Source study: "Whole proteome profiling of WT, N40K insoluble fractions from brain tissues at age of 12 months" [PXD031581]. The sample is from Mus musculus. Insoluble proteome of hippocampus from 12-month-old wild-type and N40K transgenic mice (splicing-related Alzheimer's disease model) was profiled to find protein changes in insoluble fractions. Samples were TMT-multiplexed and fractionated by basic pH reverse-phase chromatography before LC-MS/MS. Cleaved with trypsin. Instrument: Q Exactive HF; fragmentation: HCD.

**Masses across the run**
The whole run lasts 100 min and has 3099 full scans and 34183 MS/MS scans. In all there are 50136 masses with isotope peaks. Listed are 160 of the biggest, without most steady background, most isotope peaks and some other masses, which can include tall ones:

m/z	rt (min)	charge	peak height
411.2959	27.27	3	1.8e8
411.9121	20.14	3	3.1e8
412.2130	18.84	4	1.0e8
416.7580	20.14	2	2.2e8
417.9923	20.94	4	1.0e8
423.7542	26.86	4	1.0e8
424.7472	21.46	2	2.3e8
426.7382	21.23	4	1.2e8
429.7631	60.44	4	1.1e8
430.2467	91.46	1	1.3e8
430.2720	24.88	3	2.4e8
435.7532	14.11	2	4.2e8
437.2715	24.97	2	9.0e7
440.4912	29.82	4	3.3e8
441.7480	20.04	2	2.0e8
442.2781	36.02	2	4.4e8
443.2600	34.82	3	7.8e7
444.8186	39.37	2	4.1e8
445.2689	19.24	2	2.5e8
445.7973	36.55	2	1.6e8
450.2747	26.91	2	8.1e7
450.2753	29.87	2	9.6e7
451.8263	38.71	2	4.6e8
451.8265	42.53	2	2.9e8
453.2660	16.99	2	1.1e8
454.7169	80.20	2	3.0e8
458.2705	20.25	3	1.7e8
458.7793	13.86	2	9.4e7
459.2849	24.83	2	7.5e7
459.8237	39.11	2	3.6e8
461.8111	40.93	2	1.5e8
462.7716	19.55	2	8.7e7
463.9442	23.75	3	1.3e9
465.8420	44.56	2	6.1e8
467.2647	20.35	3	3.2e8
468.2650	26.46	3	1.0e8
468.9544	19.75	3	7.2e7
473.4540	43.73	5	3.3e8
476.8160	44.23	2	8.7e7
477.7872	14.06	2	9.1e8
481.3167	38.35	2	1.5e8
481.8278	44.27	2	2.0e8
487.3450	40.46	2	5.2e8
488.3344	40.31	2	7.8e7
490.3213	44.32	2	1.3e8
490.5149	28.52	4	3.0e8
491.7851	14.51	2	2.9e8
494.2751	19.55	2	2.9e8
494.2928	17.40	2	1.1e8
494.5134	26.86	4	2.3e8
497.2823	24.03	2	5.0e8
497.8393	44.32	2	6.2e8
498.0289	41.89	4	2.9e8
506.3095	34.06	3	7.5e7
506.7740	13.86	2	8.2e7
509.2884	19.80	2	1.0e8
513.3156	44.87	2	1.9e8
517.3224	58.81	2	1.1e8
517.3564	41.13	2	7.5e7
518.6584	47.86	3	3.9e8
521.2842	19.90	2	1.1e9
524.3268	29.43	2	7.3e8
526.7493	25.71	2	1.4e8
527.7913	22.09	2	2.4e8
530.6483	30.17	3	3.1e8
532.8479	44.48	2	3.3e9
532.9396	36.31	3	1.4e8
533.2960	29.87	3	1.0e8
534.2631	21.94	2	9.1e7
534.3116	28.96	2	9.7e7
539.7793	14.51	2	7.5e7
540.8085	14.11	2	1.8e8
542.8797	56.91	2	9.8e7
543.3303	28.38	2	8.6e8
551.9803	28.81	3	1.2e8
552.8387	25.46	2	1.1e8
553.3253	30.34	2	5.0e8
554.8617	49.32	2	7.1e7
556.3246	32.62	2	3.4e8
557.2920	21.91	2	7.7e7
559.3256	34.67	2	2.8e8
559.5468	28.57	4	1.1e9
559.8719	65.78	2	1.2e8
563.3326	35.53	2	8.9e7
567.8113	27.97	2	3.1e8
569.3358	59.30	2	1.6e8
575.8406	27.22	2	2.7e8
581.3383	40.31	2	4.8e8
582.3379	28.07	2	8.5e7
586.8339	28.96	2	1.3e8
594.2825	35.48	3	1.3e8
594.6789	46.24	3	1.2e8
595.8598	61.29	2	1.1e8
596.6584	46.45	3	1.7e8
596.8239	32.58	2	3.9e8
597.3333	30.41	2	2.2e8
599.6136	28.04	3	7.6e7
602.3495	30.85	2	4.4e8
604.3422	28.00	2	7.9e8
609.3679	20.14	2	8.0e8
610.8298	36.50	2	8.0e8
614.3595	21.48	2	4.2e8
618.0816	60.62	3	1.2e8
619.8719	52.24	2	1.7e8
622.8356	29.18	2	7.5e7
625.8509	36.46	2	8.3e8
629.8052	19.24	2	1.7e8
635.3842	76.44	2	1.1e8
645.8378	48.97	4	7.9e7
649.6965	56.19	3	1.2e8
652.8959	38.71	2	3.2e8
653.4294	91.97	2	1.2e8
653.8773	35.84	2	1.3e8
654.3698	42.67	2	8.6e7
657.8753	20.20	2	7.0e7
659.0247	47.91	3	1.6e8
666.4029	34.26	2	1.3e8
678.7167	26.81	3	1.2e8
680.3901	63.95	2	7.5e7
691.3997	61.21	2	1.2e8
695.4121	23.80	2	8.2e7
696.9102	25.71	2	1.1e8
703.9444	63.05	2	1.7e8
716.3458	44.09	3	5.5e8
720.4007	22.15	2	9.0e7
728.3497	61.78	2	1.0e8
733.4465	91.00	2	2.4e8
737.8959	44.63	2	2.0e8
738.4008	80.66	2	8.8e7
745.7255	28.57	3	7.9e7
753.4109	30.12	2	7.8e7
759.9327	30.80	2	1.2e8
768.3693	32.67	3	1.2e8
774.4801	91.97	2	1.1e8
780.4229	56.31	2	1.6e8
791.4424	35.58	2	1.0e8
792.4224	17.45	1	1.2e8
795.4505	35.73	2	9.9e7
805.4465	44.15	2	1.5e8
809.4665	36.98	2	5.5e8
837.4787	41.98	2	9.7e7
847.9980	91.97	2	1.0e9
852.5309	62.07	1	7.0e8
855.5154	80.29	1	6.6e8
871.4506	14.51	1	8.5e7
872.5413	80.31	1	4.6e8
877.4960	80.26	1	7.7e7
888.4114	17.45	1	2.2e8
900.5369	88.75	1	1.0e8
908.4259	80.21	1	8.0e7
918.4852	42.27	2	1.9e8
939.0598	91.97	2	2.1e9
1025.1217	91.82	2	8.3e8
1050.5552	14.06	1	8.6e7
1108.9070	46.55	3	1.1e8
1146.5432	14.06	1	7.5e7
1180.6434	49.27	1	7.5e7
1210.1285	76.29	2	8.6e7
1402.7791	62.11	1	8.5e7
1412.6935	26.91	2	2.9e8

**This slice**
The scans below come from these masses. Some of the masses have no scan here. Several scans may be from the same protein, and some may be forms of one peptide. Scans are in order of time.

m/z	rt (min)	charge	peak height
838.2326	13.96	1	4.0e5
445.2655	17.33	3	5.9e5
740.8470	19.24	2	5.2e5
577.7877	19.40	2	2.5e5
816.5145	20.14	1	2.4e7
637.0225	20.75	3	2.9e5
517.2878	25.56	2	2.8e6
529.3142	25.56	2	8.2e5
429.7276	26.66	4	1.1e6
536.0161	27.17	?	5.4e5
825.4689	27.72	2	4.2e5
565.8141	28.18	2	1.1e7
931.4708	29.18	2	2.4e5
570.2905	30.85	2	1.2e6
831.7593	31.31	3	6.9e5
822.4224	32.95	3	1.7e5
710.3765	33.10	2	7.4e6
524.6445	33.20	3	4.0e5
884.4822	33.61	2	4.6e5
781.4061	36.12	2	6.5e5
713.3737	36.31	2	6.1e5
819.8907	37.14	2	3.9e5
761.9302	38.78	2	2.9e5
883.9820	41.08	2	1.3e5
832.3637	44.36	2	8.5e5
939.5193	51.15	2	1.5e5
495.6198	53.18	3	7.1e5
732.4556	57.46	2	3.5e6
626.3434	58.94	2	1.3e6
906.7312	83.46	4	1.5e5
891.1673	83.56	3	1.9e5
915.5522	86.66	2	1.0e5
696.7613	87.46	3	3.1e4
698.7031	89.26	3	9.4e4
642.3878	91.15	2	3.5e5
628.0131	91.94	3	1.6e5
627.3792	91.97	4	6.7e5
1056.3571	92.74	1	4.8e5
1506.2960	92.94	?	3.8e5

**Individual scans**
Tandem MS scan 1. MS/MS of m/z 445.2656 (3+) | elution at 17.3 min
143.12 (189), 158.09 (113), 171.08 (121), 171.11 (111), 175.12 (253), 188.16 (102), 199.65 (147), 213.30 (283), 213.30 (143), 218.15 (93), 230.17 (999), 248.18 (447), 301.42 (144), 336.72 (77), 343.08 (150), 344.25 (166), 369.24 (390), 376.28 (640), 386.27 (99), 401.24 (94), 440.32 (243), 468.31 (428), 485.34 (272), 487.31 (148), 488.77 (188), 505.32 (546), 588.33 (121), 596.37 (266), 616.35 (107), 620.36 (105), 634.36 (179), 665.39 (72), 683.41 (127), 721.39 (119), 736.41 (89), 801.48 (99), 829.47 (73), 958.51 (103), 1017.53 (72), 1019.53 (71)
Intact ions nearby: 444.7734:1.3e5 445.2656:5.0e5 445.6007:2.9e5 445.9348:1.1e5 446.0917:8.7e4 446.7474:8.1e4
Ion assignments: 376.28 = y1, 505.32 = y2, 634.36 = y3, 721.39 = y4, 386.27 = b1, 485.34 = b2, 829.47 = b5, 958.51 = b6, 487.31 = y2-H2O, 616.35 = y3-H2O, 468.31 = b2-NH3, 596.37 = b3-NH3, 683.41 = b4-NH3, 801.48 = a5, 230.17 = whole tag
Best hit: (tmt)-RVQSEEK(tmt) 0.99
Protein: Microtubule-associated serine/threonine-protein kinase 4 (Mast4, Q811L6)

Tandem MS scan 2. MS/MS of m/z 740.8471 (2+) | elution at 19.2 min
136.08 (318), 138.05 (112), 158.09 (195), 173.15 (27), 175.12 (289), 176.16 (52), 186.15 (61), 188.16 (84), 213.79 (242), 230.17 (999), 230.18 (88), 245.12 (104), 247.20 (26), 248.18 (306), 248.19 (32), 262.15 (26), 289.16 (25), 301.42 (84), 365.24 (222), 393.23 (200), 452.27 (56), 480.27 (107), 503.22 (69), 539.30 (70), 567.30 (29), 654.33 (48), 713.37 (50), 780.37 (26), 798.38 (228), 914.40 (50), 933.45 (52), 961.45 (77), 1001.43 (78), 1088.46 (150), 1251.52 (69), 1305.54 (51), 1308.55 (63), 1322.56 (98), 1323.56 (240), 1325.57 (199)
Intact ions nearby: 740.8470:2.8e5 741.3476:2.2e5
Ion assignments: 175.12 = y1, 289.16 = y3, 914.40 = y10, 1001.43 = y11, 1088.46 = y12, 393.23 = b1, 480.27 = b2, 567.30 = b3, 798.38 = b6, 158.09 = y1-NH3, 780.37 = b6-H2O, 365.24 = a1, 452.27 = a2, 539.30 = a3, 136.08 = immonium Y, 230.17 = whole tag
Best hit: (tmt)-YSSGSSSYGSGGR 0.95
Protein: Keratin, type II cytoskeletal 2 epidermal (KRT2, P35908, Homo sapiens) (or a close relative), a common contaminant

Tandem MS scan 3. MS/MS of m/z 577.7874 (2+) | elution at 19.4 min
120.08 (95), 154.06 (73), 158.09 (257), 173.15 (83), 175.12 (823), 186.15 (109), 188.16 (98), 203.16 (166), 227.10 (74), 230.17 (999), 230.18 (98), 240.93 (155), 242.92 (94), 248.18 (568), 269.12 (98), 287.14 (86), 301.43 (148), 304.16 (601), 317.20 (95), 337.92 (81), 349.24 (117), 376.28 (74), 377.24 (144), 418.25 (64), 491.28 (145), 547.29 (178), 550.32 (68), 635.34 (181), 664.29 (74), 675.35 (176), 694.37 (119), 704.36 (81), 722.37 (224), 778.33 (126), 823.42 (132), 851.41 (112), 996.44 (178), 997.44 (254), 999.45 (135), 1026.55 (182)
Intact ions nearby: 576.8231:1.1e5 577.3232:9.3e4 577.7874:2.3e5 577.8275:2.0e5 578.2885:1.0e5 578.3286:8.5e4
Ion assignments: 175.12 = y1, 304.16 = y2, 664.29 = y6, 778.33 = y7, 377.24 = b1, 491.28 = b2, 635.34 = b4, 722.37 = b5, 851.41 = b6, 158.09 = y1-NH3, 287.14 = y2-NH3, 704.36 = b5-H2O, 349.24 = a1, 550.32 = a3, 694.37 = a5, 823.42 = a6, 120.08 = immonium F, 230.17 = whole tag
Best hit: (tmt)-FNSGSEER 0.99
Protein: Transient receptor potential cation channel subfamily M member 7 (Trpm7, Q923J1)

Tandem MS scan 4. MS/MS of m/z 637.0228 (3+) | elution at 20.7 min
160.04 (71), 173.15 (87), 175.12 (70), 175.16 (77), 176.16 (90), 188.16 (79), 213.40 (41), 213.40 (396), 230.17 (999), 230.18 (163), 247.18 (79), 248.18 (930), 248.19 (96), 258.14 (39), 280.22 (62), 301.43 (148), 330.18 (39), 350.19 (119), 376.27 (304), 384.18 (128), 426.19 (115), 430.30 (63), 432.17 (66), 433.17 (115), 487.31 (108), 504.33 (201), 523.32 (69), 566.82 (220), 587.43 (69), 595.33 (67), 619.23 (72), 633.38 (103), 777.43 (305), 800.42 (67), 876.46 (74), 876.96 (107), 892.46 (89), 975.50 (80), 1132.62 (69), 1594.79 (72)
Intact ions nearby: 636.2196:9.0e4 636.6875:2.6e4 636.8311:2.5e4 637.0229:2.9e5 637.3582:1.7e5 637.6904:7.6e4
Ion assignments: 376.27 = y1, 504.33 = y2, 633.38 = y3, 777.43 = y5, 892.46 = y6, 587.43 = b1, 1132.62 = b6, 566.82 = b6 2+, 595.33 = b7 2+, 487.31 = y2-NH3, 230.17 = whole tag
Best hit: (tmt)-K(tmt)ATEEDGSEQK(tmt) 0.99
Protein: Antithrombin-III (Serpinc1, P32261)

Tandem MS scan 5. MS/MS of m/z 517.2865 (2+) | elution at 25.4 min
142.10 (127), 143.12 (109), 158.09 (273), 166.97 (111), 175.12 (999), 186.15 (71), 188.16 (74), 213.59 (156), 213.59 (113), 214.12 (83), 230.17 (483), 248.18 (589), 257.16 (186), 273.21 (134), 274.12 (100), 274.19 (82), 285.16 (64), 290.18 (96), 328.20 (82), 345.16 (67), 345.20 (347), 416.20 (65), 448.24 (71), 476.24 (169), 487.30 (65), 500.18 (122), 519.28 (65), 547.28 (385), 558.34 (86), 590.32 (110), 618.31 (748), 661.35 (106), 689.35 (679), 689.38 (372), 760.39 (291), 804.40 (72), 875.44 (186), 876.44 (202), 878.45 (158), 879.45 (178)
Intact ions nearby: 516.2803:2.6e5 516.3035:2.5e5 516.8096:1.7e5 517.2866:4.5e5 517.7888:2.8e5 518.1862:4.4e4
Ion assignments: 175.12 = y1, 274.19 = y2, 487.30 = y5, 558.34 = y6, 689.38 = y7, 345.20 = b1, 476.24 = b2, 547.28 = b3, 618.31 = b4, 689.35 = b5, 760.39 = b6, 158.09 = y1-NH3, 257.16 = y2-NH3, 328.20 = y3-NH3, 448.24 = a2, 519.28 = a3, 590.32 = a4, 661.35 = a5, 214.12 = AAA internal, 274.12 = MAA internal, 285.16 = AAAA internal, 345.16 = MAAA internal, 230.17 = whole tag
Best hit: (tmt)-DMAAAAVR 0.99
Protein: RNA 3'-terminal phosphate cyclase (RtcA, Q9D7H3)

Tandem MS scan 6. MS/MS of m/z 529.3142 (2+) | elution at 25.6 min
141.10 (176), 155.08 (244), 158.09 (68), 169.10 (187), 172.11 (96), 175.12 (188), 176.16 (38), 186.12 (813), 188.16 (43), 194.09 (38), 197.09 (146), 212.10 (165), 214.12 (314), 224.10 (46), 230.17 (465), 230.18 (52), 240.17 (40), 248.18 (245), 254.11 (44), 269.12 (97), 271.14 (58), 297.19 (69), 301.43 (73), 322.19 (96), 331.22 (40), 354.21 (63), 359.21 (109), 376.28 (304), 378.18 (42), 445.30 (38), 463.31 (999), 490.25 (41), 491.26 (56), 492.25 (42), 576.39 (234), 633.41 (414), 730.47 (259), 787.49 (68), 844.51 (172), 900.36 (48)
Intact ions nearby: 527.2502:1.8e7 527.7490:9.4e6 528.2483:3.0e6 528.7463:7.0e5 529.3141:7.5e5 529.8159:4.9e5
Ion assignments: 376.28 = y1, 463.31 = y2, 576.39 = y3, 633.41 = y4, 730.47 = y5, 787.49 = y6, 844.51 = y7, 214.12 = b2, 271.14 = b3, 445.30 = y2-H2O, 197.09 = b2-NH3, 254.11 = b3-NH3, 186.12 = a2, 155.08 = GP internal, 212.10 = GGP internal, 269.12 = GGPG internal, 230.17 = whole tag
Best hit: NVGGPGLSK(tmt) 0.99
Protein: Purine-rich element-binding protein gamma (Purg, Q8R4E6)

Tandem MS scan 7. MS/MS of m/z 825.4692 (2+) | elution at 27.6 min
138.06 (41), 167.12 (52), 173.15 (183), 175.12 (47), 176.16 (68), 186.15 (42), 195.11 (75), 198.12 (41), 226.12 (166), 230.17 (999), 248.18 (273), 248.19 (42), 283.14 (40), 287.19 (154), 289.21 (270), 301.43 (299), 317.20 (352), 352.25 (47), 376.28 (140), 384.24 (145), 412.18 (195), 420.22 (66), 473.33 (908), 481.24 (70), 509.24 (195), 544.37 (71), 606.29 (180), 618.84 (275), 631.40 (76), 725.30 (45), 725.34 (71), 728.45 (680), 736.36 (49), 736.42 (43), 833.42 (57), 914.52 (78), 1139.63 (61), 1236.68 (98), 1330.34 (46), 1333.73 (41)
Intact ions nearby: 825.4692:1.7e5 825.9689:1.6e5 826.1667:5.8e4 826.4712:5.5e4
Ion assignments: 376.28 = y1, 473.33 = y2, 544.37 = y3, 631.40 = y4, 728.45 = y5, 914.52 = y7, 1139.63 = y9, 1236.68 = y10, 618.84 = y10 2+, 1333.73 = y11, 317.20 = b1, 736.42 = b5, 289.21 = a1, 167.12 = PP-CO internal, 195.11 = PP internal, 198.12 = PQ-CO internal, 226.12 = PQ internal, 283.14 = PQG internal, 412.18 = PQGE internal, 420.22 = PPPQ internal, 509.24 = PPQGE internal, 606.29 = PPPQGE internal, 230.17 = whole tag
Best hit: (tmt)-SPPPQGEPSAPK(tmt) 0.99
Protein: Neural cell adhesion molecule 1 (Ncam1, A0A0A6YY91)

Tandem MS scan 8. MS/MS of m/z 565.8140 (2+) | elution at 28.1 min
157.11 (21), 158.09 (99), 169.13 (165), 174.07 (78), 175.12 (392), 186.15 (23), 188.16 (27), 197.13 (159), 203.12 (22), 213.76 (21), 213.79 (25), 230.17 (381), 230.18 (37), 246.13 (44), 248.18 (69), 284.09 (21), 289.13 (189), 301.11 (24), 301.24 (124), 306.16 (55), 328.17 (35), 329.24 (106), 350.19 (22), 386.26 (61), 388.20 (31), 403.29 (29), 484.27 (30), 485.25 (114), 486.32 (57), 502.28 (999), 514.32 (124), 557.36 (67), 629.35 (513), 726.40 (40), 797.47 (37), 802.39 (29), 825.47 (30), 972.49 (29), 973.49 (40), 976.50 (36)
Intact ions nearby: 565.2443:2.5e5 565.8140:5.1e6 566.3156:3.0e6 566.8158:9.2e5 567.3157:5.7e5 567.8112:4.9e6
Ion assignments: 175.12 = y1, 306.16 = y2, 502.28 = y4, 802.39 = y7, 329.24 = b1, 386.26 = b2, 514.32 = b3, 629.35 = b4, 726.40 = b5, 825.47 = b6, 157.11 = y1-H2O, 158.09 = y1-NH3, 289.13 = y2-NH3, 388.20 = y3-NH3, 484.27 = y4-H2O, 485.25 = y4-NH3, 301.24 = a1, 486.32 = a3, 797.47 = a6, 169.13 = PV-CO internal, 197.13 = PV internal, 301.11 = GQD internal, 328.17 = PVM internal, 230.17 = whole tag
Best hit: (tmt)-VGQDPVMR 0.99
Protein: Single-stranded DNA-binding protein, mitochondrial (Ssbp1, Q9CYR0)

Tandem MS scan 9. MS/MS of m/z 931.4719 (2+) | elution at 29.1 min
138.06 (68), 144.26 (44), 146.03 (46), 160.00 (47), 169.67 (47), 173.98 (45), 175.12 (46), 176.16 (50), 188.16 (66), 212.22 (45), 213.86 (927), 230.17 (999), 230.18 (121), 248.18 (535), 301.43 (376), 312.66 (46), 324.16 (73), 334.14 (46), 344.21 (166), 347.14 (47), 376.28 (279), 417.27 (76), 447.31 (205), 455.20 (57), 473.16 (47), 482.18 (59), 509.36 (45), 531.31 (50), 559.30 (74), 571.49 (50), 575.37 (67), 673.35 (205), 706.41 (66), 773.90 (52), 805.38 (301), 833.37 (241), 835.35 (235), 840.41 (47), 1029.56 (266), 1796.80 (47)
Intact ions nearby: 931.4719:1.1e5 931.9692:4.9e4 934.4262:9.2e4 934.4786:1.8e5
Ion assignments: 376.28 = y1, 447.31 = y2, 575.37 = y3, 706.41 = y4, 1029.56 = y7, 344.21 = b1, 559.30 = b3, 673.35 = b5, 833.37 = b6, 417.27 = a2, 531.31 = a3, 805.38 = a6, 324.16 = PPE internal, 455.20 = PPEM internal, 230.17 = whole tag
Best hit: (tmt)-NTNGGC(cam)PPEMQAK(tmt) 0.99
Protein: Microtubule-associated serine/threonine-protein kinase 4 (Mast4, Q811L6)

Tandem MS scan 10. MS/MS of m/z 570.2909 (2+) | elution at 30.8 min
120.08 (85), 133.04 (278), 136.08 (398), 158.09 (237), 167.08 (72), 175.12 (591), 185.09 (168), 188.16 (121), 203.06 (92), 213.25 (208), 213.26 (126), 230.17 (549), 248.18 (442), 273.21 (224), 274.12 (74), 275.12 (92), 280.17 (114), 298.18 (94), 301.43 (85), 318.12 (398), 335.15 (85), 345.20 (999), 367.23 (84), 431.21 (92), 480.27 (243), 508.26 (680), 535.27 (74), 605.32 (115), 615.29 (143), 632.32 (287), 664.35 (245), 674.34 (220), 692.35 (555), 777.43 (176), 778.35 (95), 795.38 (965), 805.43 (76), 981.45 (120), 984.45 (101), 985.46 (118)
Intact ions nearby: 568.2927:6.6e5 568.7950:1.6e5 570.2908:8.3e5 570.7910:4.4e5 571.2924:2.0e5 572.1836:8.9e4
Ion assignments: 175.12 = y1, 335.15 = y2, 535.27 = y4, 632.32 = y5, 795.38 = y6, 345.20 = b1, 508.26 = b2, 605.32 = b3, 692.35 = b4, 805.43 = b5, 158.09 = y1-NH3, 318.12 = y2-NH3, 431.21 = y3-NH3, 615.29 = y5-NH3, 778.35 = y6-NH3, 674.34 = b4-H2O, 480.27 = a2, 664.35 = a4, 777.43 = a5, 167.08 = PS-H2O internal, 185.09 = PS internal, 274.12 = LC(cam) internal, 280.17 = PSL-H2O internal, 298.18 = PSL internal, 133.04 = immonium C(cam), 136.08 = immonium Y, 230.17 = whole tag
Best hit: (tmt)-DYPSLC(cam)R 0.99
Protein: Microtubule-associated serine/threonine-protein kinase 4 (Mast4, Q811L6)

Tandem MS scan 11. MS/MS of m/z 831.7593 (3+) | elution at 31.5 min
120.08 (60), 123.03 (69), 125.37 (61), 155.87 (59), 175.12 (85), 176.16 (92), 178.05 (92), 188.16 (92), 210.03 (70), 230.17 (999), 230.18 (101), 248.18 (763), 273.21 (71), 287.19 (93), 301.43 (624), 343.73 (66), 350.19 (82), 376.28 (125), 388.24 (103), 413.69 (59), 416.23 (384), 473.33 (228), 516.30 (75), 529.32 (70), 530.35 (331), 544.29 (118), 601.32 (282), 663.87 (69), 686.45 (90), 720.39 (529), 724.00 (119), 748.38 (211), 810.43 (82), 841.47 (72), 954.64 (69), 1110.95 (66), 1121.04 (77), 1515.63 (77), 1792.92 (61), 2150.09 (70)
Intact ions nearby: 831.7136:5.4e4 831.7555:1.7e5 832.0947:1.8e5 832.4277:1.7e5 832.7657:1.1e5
Ion assignments: 376.28 = y1, 473.33 = y2, 530.35 = y3, 686.45 = y4, 343.73 = y4 2+, 663.87 = y12 2+, 287.19 = b1, 416.23 = b2, 544.29 = b3, 601.32 = b4, 748.38 = b5, 841.47 = y6-NH3, 388.24 = a2, 516.30 = a3, 720.39 = a5, 810.43 = parent-CH4SO 3+, 120.08 = immonium F, 230.17 = whole tag
Best hit: (tmt)-GEQGFM(ox)GNTGPSGAVGDRGPK(tmt) 0.99
Protein: Collagen alpha-2(IV) chain (Col4a2, P08122)

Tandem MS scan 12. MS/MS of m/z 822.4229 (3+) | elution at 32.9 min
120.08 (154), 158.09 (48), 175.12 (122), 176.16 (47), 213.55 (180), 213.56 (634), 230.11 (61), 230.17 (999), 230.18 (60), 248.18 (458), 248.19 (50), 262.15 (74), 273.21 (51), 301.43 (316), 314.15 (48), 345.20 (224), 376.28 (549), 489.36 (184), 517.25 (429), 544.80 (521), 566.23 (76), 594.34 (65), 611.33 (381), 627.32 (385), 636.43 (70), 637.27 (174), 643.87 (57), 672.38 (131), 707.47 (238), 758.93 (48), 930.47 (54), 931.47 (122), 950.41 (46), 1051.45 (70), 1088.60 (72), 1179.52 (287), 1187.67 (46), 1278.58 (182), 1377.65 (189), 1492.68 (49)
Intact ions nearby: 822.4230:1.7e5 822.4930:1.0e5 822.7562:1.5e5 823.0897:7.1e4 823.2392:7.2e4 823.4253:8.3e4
Ion assignments: 175.12 = y1, 262.15 = y2, 566.23 = y5, 637.27 = y6, 950.41 = y9, 1051.45 = y10, 1179.52 = y12, 1278.58 = y13, 1377.65 = y14, 1492.68 = y15, 345.20 = b1, 517.25 = b3, 1088.60 = b6, 544.80 = b6 2+, 1187.67 = b7, 594.34 = b7 2+, 643.87 = b8 2+, 672.38 = b9 2+, 158.09 = y1-NH3, 230.11 = GAT internal, 314.15 = QGQ internal, 230.17 = whole tag
Best hit: (tmt)-DGN(deam)K(tmt)VDVVGATQGQAGSC(cam)SR 0.98
Protein: Eukaryotic translation initiation factor 4B (Eif4b, Q8BGD9)

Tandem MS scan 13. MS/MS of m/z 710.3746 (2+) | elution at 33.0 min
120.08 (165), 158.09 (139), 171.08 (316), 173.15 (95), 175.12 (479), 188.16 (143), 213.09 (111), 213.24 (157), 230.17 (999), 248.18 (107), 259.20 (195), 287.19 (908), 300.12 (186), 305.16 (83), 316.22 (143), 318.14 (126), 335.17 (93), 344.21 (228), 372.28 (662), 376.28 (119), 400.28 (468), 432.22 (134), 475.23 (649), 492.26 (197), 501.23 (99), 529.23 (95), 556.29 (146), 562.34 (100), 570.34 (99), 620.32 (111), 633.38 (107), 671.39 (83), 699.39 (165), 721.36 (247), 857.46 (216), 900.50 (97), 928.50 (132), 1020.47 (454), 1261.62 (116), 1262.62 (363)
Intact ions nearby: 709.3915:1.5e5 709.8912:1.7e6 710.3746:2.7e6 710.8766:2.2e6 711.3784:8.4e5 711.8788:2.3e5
Ion assignments: 175.12 = y1, 492.26 = y4, 620.32 = y6, 721.36 = y7, 1020.47 = y10, 287.19 = b1, 400.28 = b2, 570.34 = b4, 699.39 = b5, 857.46 = b7, 928.50 = b8, 158.09 = y1-NH3, 305.16 = y2-NH3, 475.23 = y4-NH3, 259.20 = a1, 372.28 = a2, 671.39 = a5, 900.50 = a8, 171.08 = P(ox)G internal, 300.12 = P(ox)GE internal, 318.14 = P(ox)GF internal, 529.23 = P(ox)GETGA internal, 120.08 = immonium F, 230.17 = whole tag
Best hit: (tmt)-GLP(ox)GETGAP(ox)GFR 0.75; alternatively other 0.25
Protein: Collagen alpha-2(IV) chain (Col4a2, P08122), if the peptide is right

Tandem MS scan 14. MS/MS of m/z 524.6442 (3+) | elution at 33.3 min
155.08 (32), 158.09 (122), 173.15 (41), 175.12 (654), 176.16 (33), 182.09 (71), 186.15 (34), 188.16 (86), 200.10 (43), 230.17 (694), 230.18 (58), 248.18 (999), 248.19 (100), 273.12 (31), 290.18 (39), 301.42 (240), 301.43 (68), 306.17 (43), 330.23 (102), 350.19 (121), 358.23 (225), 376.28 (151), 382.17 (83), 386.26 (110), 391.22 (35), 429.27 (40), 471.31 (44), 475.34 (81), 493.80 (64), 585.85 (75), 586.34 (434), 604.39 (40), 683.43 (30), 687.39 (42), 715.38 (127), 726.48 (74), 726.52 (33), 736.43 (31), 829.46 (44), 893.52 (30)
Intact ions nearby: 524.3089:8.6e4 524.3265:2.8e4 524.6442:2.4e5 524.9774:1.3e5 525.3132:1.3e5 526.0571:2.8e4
Ion assignments: 175.12 = y1, 429.27 = y5 2+, 493.80 = y6 2+, 358.23 = b1, 471.31 = b2, 586.34 = b3, 715.38 = b4, 158.09 = y1-NH3, 273.12 = y2-NH3, 330.23 = a1, 687.39 = a4, 683.43 = PK(tmt)LD internal, 230.17 = whole tag
Best hit: (tmt)-QLDEPK(tmt)LDR 0.99
Protein: Eukaryotic translation initiation factor 4B (Eif4b, Q8BGD9)

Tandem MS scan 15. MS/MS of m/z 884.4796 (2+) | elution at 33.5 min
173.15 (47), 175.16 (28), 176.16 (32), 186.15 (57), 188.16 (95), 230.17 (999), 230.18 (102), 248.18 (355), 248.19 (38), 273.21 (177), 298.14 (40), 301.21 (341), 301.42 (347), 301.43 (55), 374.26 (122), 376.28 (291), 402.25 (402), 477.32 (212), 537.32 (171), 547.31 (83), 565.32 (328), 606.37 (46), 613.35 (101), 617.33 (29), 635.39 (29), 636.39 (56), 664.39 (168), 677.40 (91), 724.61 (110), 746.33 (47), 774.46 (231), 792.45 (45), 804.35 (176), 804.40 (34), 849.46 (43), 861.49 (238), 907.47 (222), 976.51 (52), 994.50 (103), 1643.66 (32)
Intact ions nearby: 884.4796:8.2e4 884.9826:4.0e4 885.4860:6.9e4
Ion assignments: 376.28 = y1, 477.32 = y2, 606.37 = y3, 677.40 = y4, 774.46 = y5, 861.49 = y6, 976.51 = y7, 301.21 = b1, 402.25 = b2, 565.32 = b3, 664.39 = b4, 792.45 = b5, 907.47 = b6, 994.50 = b7, 547.31 = b3-H2O, 273.21 = a1, 374.26 = a2, 537.32 = a3, 636.39 = a4, 298.14 = PAE internal, 230.17 = whole tag
Best hit: (tmt)-ATYVQDSPAETK(tmt) 0.99
Protein: Gamma-aminobutyric acid receptor subunit alpha-3 (Gabra3, P26049)

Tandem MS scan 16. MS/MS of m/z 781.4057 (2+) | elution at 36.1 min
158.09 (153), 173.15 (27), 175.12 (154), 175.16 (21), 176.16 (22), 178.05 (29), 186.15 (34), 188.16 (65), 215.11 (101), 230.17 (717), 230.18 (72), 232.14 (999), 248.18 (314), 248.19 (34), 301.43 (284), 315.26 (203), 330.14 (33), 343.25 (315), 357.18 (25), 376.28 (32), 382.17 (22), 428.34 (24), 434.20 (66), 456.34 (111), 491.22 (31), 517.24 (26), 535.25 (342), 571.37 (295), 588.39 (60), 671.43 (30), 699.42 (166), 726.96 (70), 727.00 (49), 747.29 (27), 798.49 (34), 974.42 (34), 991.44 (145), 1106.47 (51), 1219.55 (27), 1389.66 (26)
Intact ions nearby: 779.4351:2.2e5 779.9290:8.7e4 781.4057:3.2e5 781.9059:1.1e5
Ion assignments: 175.12 = y1, 232.14 = y2, 434.20 = y4, 535.25 = y5, 991.44 = y9, 1106.47 = y10, 1219.55 = y11, 343.25 = b1, 456.34 = b2, 571.37 = b3, 699.42 = b4, 798.49 = b5, 158.09 = y1-NH3, 215.11 = y2-NH3, 330.14 = y3-NH3, 517.24 = y5-H2O, 747.29 = y7-NH3, 974.42 = y9-NH3, 315.26 = a1, 428.34 = a2, 671.43 = a4, 357.18 = IDQ internal, 230.17 = whole tag
Best hit: (tmt)-LIDQVNDTSDGR 0.99
Protein: Katanin-interacting protein (Katnip, Q8C753)

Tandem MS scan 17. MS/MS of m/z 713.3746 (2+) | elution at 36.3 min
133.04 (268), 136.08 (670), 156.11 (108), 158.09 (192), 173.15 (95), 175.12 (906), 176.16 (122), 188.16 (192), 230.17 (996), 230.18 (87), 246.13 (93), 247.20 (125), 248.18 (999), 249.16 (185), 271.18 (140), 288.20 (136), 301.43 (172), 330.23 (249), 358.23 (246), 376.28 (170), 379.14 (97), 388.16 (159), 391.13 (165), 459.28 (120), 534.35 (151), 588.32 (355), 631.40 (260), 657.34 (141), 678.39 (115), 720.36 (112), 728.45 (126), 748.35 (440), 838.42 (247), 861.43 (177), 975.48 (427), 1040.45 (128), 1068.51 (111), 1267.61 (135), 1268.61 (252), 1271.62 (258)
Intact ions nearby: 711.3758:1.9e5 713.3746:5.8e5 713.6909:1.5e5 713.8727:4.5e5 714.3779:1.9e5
Ion assignments: 175.12 = y1, 288.20 = y2, 678.39 = y5, 838.42 = y6, 1068.51 = y8, 358.23 = b1, 459.28 = b2, 588.32 = b3, 748.35 = b4, 861.43 = b5, 975.48 = b6, 158.09 = y1-NH3, 271.18 = y2-NH3, 330.23 = a1, 720.36 = a4, 388.16 = C(cam)LN internal, 391.13 = TEC(cam) internal, 133.04 = immonium C(cam), 136.08 = immonium Y, 230.17 = whole tag
Best hit: (tmt)-QTEC(cam)LNYIR 0.99
Protein: Semaphorin-4D (Sema4d, O09126)

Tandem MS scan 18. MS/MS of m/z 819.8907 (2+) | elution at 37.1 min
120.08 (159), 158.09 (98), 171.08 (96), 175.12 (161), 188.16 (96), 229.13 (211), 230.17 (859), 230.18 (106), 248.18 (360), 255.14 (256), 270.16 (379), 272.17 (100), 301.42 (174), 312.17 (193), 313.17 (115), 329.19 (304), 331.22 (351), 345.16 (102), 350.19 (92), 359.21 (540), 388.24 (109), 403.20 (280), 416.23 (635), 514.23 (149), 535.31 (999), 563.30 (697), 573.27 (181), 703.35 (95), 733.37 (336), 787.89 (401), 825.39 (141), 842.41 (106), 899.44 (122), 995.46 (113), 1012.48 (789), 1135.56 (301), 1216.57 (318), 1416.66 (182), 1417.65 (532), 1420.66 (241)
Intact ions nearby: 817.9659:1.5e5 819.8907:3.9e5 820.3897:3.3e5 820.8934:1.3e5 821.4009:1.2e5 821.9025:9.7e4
Ion assignments: 175.12 = y1, 272.17 = y2, 329.19 = y3, 359.21 = b1, 416.23 = b2, 563.30 = b3, 733.37 = b5, 158.09 = y1-NH3, 255.14 = y2-NH3, 312.17 = y3-NH3, 842.41 = y8-CH4SO, 899.44 = y9-CH4SO, 1012.48 = y10-CH4SO, 1216.57 = y12-CH4SO, 331.22 = a1, 388.24 = a2, 535.31 = a3, 787.89 = parent-CH4SO 2+, 171.08 = P(ox)G internal, 120.08 = immonium F, 230.17 = whole tag
Best hit: (tmt)-EGFP(ox)GP(ox)P(ox)GFM(ox)GPR 0.75; alternatively other 0.25
Protein: Collagen alpha-2(IV) chain (Col4a2, P08122), if the peptide is right

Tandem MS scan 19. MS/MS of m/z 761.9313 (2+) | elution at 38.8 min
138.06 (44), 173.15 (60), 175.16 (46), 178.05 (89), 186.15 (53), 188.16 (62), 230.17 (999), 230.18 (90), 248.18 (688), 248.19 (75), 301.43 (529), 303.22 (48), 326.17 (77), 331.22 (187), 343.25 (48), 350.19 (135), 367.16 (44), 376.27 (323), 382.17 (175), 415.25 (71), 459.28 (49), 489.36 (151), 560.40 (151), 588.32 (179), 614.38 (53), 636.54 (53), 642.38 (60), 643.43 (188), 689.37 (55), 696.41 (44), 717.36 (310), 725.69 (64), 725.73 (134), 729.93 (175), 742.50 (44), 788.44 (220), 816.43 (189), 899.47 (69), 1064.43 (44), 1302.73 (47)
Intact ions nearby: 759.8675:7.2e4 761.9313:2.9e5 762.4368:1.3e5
Ion assignments: 376.27 = y1, 489.36 = y2, 560.40 = y3, 331.22 = b1, 459.28 = b2, 588.32 = b3, 717.36 = b4, 816.43 = b5, 643.43 = y4-CH4SO, 742.50 = y5-CH4SO, 899.47 = b6-CH4SO, 303.22 = a1, 689.37 = a4, 788.44 = a5, 729.93 = parent-CH4SO 2+, 230.17 = whole tag
Best hit: (tmt)-TQEEVM(ox)ALK(tmt) 0.99
Protein: ERC protein 2 (Erc2, Q6PH08)

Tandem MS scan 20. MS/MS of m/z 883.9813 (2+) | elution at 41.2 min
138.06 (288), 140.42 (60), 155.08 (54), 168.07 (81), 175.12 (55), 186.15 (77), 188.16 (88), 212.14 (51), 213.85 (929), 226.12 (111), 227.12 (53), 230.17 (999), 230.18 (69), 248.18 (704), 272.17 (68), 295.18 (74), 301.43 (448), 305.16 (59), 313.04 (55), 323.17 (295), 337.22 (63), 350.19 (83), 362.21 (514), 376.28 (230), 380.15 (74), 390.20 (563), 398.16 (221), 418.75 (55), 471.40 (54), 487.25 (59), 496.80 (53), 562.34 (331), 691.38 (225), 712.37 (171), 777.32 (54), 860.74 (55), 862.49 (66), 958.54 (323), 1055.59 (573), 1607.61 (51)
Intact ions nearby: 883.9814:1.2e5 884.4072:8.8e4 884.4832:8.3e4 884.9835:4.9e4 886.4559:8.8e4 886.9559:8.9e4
Ion assignments: 376.28 = y1, 562.34 = y3, 691.38 = y4, 958.54 = y7, 1055.59 = y8, 390.20 = b1, 487.25 = b2, 712.37 = b4, 362.21 = a1, 323.17 = PPQ internal, 230.17 = whole tag
Best hit: (tmt)-C(cam)PPQPPGIEGEK(tmt) 0.99
Protein: Microtubule-associated serine/threonine-protein kinase 4 (Mast4, Q811L6)

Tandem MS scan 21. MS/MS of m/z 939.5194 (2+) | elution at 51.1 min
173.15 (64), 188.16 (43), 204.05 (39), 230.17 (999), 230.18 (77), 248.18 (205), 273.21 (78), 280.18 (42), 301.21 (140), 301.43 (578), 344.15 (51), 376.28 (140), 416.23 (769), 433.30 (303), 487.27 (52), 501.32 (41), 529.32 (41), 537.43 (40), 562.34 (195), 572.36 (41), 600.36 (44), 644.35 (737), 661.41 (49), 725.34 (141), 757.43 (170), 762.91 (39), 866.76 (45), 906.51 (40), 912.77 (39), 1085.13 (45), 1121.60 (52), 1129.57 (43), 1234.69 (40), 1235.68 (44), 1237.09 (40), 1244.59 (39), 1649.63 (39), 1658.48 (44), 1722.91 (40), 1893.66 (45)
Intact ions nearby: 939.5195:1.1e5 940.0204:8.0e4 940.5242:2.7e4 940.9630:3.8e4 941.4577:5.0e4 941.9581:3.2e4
Ion assignments: 376.28 = y1, 433.30 = y2, 562.34 = y3, 661.41 = y4, 906.51 = y7, 1121.60 = y10, 1234.69 = y11, 301.21 = b1, 416.23 = b2, 529.32 = b3, 644.35 = b4, 757.43 = b5, 273.21 = a1, 501.32 = a3, 344.15 = DID internal, 230.17 = whole tag
Best hit: (tmt)-ADIDLASGSSAVEGK(tmt) 0.99
Protein: OTU domain-containing protein 4 (Otud4, B2RRE7)

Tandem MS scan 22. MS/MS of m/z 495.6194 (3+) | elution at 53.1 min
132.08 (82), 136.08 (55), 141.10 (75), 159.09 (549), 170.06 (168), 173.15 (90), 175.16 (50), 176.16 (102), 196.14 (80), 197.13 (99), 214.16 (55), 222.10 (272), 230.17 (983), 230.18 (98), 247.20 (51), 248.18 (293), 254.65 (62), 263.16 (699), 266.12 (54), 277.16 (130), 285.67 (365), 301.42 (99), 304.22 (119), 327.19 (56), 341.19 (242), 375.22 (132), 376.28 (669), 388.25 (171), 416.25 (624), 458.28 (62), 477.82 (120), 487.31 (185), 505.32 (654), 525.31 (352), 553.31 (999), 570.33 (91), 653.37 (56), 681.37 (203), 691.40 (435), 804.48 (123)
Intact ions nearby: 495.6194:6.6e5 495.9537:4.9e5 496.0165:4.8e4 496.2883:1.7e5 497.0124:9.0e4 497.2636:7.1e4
Ion assignments: 376.28 = y1, 505.32 = y2, 691.40 = y3, 804.48 = y4, 416.25 = b1, 553.31 = b2, 277.16 = b2 2+, 681.37 = b3, 341.19 = b3 2+, 487.31 = y2-H2O, 388.25 = a1, 525.31 = a2, 653.37 = a3, 266.12 = HQ internal, 159.09 = immonium W, 230.17 = whole tag
Best hit: (tmt)-WHQLWEK(tmt) 0.99
Protein: Myotubularin-related protein 13 (Sbf2, E9PXF8)

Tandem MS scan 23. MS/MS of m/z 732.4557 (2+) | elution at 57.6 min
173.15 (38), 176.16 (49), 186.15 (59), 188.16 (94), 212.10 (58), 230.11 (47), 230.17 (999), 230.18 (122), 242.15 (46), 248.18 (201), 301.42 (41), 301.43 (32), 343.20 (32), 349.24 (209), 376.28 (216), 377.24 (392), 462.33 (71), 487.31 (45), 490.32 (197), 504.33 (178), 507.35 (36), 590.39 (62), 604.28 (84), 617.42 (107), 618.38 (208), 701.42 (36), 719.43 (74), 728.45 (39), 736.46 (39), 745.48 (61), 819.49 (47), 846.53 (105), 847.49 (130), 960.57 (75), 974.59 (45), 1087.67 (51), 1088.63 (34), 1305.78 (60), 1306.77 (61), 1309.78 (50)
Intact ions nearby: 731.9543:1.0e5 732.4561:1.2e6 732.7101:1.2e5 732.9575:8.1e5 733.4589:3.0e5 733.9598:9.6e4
Ion assignments: 376.28 = y1, 504.33 = y2, 617.42 = y3, 745.48 = y4, 846.53 = y5, 974.59 = y6, 1087.67 = y7, 377.24 = b1, 490.32 = b2, 618.38 = b3, 719.43 = b4, 847.49 = b5, 960.57 = b6, 1088.63 = b7, 487.31 = y2-NH3, 728.45 = y4-NH3, 701.42 = b4-H2O, 349.24 = a1, 462.33 = a2, 590.39 = a3, 819.49 = a5, 212.10 = QT-H2O internal, 230.11 = QT internal, 242.15 = LQ internal, 343.20 = LQT internal, 230.17 = whole tag
Best hit: (tmt)-FLQTQLQK(tmt) 0.99
Protein: Kelch-like ECH-associated protein 1 (Keap1, Q9Z2X8)

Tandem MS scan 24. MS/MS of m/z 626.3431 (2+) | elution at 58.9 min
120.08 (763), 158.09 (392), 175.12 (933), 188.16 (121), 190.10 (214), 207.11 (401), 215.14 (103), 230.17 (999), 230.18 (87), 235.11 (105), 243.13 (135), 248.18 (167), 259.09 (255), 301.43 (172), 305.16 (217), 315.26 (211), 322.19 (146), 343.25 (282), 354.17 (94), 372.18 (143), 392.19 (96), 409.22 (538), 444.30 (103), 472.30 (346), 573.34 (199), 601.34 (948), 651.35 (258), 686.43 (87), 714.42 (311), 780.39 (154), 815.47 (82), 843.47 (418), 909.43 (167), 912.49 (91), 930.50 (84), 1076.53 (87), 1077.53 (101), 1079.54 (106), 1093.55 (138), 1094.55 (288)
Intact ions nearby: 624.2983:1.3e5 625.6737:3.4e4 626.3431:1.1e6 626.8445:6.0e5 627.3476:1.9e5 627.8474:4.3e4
Ion assignments: 175.12 = y1, 322.19 = y2, 409.22 = y3, 651.35 = y5, 780.39 = y6, 909.43 = y7, 343.25 = b1, 472.30 = b2, 601.34 = b3, 714.42 = b4, 843.47 = b5, 930.50 = b6, 158.09 = y1-NH3, 305.16 = y2-NH3, 392.19 = y3-NH3, 912.49 = b6-H2O, 315.26 = a1, 444.30 = a2, 573.34 = a3, 686.43 = a4, 815.47 = a5, 207.11 = SF-CO internal, 215.14 = EI-CO internal, 235.11 = SF internal, 243.13 = EI internal, 259.09 = EE internal, 354.17 = EEI-H2O internal, 372.18 = EEI internal, 120.08 = immonium F, 230.17 = whole tag
Best hit: (tmt)-LEEIESFR 0.99
Protein: ERC protein 2 (Erc2, Q6PH08)

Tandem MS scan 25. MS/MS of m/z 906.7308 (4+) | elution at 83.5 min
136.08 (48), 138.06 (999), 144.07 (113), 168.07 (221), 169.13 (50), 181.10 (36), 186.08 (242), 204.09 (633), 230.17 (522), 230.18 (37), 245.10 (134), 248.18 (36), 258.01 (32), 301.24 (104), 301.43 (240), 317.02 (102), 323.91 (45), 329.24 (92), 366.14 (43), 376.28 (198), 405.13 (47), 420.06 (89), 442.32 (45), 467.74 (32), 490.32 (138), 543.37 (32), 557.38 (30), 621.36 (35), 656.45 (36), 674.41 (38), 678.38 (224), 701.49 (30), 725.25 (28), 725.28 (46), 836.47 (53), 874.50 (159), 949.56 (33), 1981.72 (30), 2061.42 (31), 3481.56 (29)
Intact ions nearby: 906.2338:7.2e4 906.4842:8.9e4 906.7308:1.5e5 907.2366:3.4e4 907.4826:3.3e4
Ion assignments: 376.28 = y1, 490.32 = y2, 621.36 = y3, 678.38 = y4, 874.50 = y6, 836.47 = b6, 949.56 = b7, 136.08 = immonium Y, 230.17 = whole tag
Best hit: (tmt)-SVSIGYLLVK(tmt)HSQTDQEPM(ox)C(cam)PVGMNK(tmt) isolated at M+2 0.35; alternatively (tmt)-SVSIGYLLVK(tmt)HSQ(deam)TDQEPM(ox)C(cam)PVGMNK(tmt) isolated at M+1 0.20; alternatively (tmt)-SVSIGYLLVK(tmt)HSQTDQ(deam)EPM(ox)C(cam)PVGMNK(tmt) isolated at M+1 0.20; alternatively (tmt)-SVSIGYLLVK(tmt)HSQTDQEP(ox)MC(cam)PVGMNK(tmt) isolated at M+2 0.10
Protein: Collagen alpha-2(IV) chain (Col4a2, P08122)

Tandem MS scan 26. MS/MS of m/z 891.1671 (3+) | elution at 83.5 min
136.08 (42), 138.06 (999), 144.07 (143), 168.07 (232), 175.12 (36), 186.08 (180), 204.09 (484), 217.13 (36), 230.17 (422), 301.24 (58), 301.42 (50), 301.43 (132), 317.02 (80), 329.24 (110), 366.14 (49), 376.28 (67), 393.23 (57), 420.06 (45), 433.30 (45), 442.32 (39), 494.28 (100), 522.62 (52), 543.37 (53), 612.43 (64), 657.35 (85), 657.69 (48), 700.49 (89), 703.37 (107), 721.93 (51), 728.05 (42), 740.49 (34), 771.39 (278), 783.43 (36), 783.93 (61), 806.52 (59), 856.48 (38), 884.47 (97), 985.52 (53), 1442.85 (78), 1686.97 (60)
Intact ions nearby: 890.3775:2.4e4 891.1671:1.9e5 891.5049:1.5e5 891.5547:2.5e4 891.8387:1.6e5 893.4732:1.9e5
Ion assignments: 175.12 = y1, 703.37 = y7, 1442.85 = y12, 721.93 = y12 2+, 1686.97 = y14, 393.23 = b1, 494.28 = b2, 657.35 = b3, 771.39 = b4, 884.47 = b5, 985.52 = b6, 856.48 = a5, 740.49 = PATIK(tmt) internal, 136.08 = immonium Y, 230.17 = whole tag
Best hit: (tmt)-YTYNITPFPATIK(tmt)PTSVSGR 0.90
Protein: TBC1 domain family member 30 (Tbc1d30, Q69ZT9)

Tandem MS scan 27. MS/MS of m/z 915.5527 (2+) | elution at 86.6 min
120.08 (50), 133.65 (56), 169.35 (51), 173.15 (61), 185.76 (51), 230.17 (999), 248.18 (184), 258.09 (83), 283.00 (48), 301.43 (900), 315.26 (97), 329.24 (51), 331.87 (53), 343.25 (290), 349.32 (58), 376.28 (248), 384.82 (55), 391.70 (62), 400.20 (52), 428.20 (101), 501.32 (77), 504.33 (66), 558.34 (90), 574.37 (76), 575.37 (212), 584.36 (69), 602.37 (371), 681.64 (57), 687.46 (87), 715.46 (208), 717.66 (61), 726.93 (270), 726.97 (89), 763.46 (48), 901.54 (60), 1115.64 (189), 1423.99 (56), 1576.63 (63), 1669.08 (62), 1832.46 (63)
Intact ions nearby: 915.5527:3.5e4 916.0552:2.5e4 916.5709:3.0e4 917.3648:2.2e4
Ion assignments: 376.28 = y1, 504.33 = y2, 575.37 = y3, 1115.64 = y8, 343.25 = b1, 501.32 = b3, 602.37 = b4, 715.46 = b5, 558.34 = y3-NH3, 584.36 = b4-H2O, 315.26 = a1, 574.37 = a4, 687.46 = a5, 428.20 = IPC(cam)G internal, 230.17 = whole tag
Best hit: (tmt)-LTGTIPC(cam)GLLAQK(tmt) 0.98
Protein: Tectonic-1 (Tctn1, Q8BZ64)

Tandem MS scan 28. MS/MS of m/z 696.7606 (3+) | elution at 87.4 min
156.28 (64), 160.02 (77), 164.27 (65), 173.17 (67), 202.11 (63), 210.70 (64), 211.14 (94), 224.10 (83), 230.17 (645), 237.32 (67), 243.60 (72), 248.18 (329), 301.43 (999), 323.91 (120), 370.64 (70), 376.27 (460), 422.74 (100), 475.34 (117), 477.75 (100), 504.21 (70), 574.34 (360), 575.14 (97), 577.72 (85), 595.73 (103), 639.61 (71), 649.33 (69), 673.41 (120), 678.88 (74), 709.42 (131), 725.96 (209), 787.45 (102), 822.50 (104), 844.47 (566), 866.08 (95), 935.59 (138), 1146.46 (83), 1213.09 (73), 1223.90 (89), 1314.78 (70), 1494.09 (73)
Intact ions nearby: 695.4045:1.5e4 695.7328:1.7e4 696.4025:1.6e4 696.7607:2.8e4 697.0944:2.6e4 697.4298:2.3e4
Ion assignments: 376.27 = y1, 475.34 = y2, 709.42 = y4, 822.50 = y5, 935.59 = y6, 574.34 = b4, 673.41 = b5, 787.45 = b6, 844.47 = b7, 230.17 = whole tag
Best hit: (tmt)-TVSGVNGPLVILD(-h2o)HVK(tmt) 0.90
Protein: V-type proton ATPase subunit B, brain isoform (Atp6v1b2, P62814)

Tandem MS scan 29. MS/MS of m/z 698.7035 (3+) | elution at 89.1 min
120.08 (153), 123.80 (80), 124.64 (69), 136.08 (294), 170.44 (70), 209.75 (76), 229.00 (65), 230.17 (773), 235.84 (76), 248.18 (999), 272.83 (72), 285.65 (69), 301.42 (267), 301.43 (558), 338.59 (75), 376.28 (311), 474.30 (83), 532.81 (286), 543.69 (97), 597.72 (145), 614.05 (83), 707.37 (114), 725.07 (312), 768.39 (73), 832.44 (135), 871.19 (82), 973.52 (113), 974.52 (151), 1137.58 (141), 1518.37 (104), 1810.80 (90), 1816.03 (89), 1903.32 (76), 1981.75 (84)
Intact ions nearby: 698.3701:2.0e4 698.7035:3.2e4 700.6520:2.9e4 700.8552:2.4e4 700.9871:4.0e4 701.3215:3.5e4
Ion assignments: none
Best hit: no confident match

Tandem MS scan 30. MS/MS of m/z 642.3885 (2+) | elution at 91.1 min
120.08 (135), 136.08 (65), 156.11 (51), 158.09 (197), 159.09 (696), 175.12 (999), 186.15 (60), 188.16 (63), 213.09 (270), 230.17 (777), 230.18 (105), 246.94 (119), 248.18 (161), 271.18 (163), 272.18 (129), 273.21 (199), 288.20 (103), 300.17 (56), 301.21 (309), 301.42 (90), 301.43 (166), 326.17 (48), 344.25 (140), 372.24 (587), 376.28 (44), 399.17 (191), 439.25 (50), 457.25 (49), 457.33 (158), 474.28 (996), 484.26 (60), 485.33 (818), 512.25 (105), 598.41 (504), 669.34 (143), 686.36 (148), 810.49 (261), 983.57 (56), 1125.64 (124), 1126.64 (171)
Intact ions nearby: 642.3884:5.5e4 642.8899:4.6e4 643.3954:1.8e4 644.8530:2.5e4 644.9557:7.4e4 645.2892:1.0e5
Ion assignments: 175.12 = y1, 288.20 = y2, 474.28 = y3, 686.36 = y5, 983.57 = y8, 301.21 = b1, 372.24 = b2, 485.33 = b3, 598.41 = b4, 810.49 = b6, 158.09 = y1-NH3, 271.18 = y2-NH3, 457.25 = y3-NH3, 669.34 = y5-NH3, 273.21 = a1, 344.25 = a2, 457.33 = a3, 213.09 = PD internal, 272.18 = WL-CO internal, 300.17 = WL internal, 326.17 = LPD internal, 399.17 = PDW internal, 512.25 = LPDW internal, 159.09 = immonium W, 230.17 = whole tag
Best hit: (tmt)-AALLPDWLR 0.99
Protein: Transient receptor potential cation channel subfamily M member 7 (Trpm7, Q923J1)

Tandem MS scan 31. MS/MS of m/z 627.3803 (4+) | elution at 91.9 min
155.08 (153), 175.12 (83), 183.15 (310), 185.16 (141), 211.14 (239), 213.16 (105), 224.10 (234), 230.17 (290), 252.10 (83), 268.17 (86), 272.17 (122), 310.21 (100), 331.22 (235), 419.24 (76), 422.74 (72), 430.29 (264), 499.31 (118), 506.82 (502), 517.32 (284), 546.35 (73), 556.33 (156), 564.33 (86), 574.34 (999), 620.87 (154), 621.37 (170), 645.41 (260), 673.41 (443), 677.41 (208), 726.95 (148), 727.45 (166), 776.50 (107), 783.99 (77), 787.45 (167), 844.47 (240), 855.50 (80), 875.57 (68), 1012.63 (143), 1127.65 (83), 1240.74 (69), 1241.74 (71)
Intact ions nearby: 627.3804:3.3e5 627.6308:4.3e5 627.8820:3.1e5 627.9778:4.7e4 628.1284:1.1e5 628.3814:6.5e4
Relative to scan 28, this peptide measures about 418.23 Da heavier. The peaks in common include that scan's b4, b5, b6 and b7. Moved by the same mass: scan 28's y4 to 1127.65 (y7 here), y5 to 1240.74 (y8 here).
Ion assignments: 175.12 = y1, 272.17 = y2, 419.24 = y3, 776.50 = y4, 875.57 = y5, 1012.63 = y6, 506.82 = y6 2+, 1127.65 = y7, 564.33 = y7 2+, 1240.74 = y8, 620.87 = y8 2+, 677.41 = y9 2+, 726.95 = y10 2+, 331.22 = b1, 430.29 = b2, 517.32 = b3, 574.34 = b4, 673.41 = b5, 787.45 = b6, 844.47 = b7, 499.31 = b3-H2O, 556.33 = b4-H2O, 546.35 = a4, 645.41 = a5, 155.08 = GP internal, 183.15 = PL-CO internal, 185.16 = LV-CO internal, 211.14 = PL internal, 213.16 = LV internal, 268.17 = GPL internal, 310.21 = PLV internal, 230.17 = whole tag, 621.37 = y8 2+ isotope, 727.45 = y10 2+ isotope, 1241.74 = y8 isotope
Best hit: (tmt)-TVSGVNGPLVILDHVK(tmt)FPR 0.99
Protein: V-type proton ATPase subunit B, brain isoform (Atp6v1b2, P62814)

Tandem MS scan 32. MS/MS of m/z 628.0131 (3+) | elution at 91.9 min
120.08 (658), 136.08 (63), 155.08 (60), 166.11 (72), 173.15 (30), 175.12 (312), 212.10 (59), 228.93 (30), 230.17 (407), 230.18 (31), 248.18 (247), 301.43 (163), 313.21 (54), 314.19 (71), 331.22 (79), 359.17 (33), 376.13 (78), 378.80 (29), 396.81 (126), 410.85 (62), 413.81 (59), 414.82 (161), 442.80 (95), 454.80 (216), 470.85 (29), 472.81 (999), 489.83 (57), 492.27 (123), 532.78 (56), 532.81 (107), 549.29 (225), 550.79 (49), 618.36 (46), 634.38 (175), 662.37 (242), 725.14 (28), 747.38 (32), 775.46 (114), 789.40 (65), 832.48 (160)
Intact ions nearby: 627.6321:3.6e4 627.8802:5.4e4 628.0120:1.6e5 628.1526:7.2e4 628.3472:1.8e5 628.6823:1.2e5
Ion assignments: 175.12 = y1, 331.22 = y2, 166.11 = y2 2+, 492.27 = b2, 549.29 = b3, 662.37 = b4, 775.46 = b5, 832.48 = b6, 313.21 = y2-H2O, 314.19 = y2-NH3, 789.40 = y7-NH3, 634.38 = a4, 212.10 = PGG internal, 359.17 = GFPG internal, 120.08 = immonium F, 230.17 = whole tag
Best hit: (tmt)-FDGLLGFPGGFVDRR 0.99
Protein: Tudor-interacting repair regulator protein (Nudt16l1, Q8VHN8)

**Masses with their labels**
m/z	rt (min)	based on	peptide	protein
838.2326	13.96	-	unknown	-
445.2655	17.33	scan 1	(tmt)-RVQSEEK(tmt)	Mast4
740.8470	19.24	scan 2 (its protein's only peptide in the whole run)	(tmt)-YSSGSSSYGSGGR	KRT2 of Homo sapiens (or a close relative), a contaminant (rests on one peptide)
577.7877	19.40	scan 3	(tmt)-FNSGSEER	Trpm7
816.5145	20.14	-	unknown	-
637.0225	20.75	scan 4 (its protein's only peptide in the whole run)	(tmt)-K(tmt)ATEEDGSEQK(tmt)	Serpinc1 (rests on one peptide)
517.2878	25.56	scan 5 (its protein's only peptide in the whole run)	(tmt)-DMAAAAVR	RtcA (rests on one peptide)
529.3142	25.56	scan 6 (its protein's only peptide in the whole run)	NVGGPGLSK(tmt)	Purg (rests on one peptide)
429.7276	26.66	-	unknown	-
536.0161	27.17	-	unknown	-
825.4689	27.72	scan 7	(tmt)-SPPPQGEPSAPK(tmt)	Ncam1
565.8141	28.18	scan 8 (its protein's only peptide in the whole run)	(tmt)-VGQDPVMR	Ssbp1 (rests on one peptide)
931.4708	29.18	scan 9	(tmt)-NTNGGC(cam)PPEMQAK(tmt)	Mast4
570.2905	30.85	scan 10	(tmt)-DYPSLC(cam)R	Mast4
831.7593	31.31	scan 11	(tmt)-GEQGFM(ox)GNTGPSGAVGDRGPK(tmt)	Col4a2
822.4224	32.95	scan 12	(tmt)-DGN(deam)K(tmt)VDVVGATQGQAGSC(cam)SR	Eif4b
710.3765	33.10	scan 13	(tmt)-GLP(ox)GETGAP(ox)GFR (uncertain)	Col4a2, if the peptide is right
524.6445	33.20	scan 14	(tmt)-QLDEPK(tmt)LDR	Eif4b
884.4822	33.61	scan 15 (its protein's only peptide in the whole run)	(tmt)-ATYVQDSPAETK(tmt)	Gabra3 (rests on one peptide)
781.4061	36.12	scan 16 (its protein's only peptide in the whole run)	(tmt)-LIDQVNDTSDGR	Katnip (rests on one peptide)
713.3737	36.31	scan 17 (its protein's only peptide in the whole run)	(tmt)-QTEC(cam)LNYIR	Sema4d (rests on one peptide)
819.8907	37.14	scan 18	(tmt)-EGFP(ox)GP(ox)P(ox)GFM(ox)GPR (uncertain)	Col4a2, if the peptide is right
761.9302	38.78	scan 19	(tmt)-TQEEVM(ox)ALK(tmt)	Erc2
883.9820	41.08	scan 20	(tmt)-C(cam)PPQPPGIEGEK(tmt)	Mast4
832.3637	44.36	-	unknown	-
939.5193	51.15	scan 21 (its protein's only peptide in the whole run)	(tmt)-ADIDLASGSSAVEGK(tmt)	Otud4 (rests on one peptide)
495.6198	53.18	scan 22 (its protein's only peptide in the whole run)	(tmt)-WHQLWEK(tmt)	Sbf2 (rests on one peptide)
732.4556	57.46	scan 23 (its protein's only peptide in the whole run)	(tmt)-FLQTQLQK(tmt)	Keap1 (rests on one peptide)
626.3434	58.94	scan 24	(tmt)-LEEIESFR	Erc2
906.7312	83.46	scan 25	(tmt)-SVSIGYLLVK(tmt)HSQTDQEPM(ox)C(cam)PVGMNK(tmt) isolated at M+2 (modification uncertain)	Col4a2
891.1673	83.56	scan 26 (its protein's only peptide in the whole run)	(tmt)-YTYNITPFPATIK(tmt)PTSVSGR	Tbc1d30 (rests on one peptide)
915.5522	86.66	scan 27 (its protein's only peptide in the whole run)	(tmt)-LTGTIPC(cam)GLLAQK(tmt)	Tctn1 (rests on one peptide)
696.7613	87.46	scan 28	(tmt)-TVSGVNGPLVILD(-h2o)HVK(tmt)	Atp6v1b2
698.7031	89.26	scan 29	unknown	-
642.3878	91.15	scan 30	(tmt)-AALLPDWLR	Trpm7
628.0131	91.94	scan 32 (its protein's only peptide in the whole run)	(tmt)-FDGLLGFPGGFVDRR	Nudt16l1 (rests on one peptide)
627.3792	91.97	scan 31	(tmt)-TVSGVNGPLVILDHVK(tmt)FPR	Atp6v1b2
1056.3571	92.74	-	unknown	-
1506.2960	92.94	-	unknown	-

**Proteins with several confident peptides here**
- Scans 1, 9, 10 and 20: 4 peptides of Microtubule-associated serine/threonine-protein kinase 4 (Mast4, Q811L6). These scans cover residues 1441-1447, 2080-2091, 2293-2305 and 2342-2348 of its 2618 residues.
- Scans 3 and 30: 2 peptides of Transient receptor potential cation channel subfamily M member 7 (Trpm7, Q923J1). These scans cover residues 1189-1196 and 1513-1521 of its 1863 residues.
- Scans 11 and 25: 2 peptides of Collagen alpha-2(IV) chain (Col4a2, P08122). These scans cover residues 1345-1365 and 1480-1505 of its 1707 residues. Scans 13 and 18 may belong here too.
- Scans 12 and 14: 2 peptides of Eukaryotic translation initiation factor 4B (Eif4b, Q8BGD9). These scans cover residues 390-398 and 526-545 of its 611 residues.
- Scans 19 and 24: 2 peptides of ERC protein 2 (Erc2, Q6PH08). These scans cover residues 612-619 and 883-891 of its 957 residues.
- Scans 28 and 31: 2 peptides of V-type proton ATPase subunit B, brain isoform (Atp6v1b2, P62814). These scans cover residues 49-67 of its 511 residues.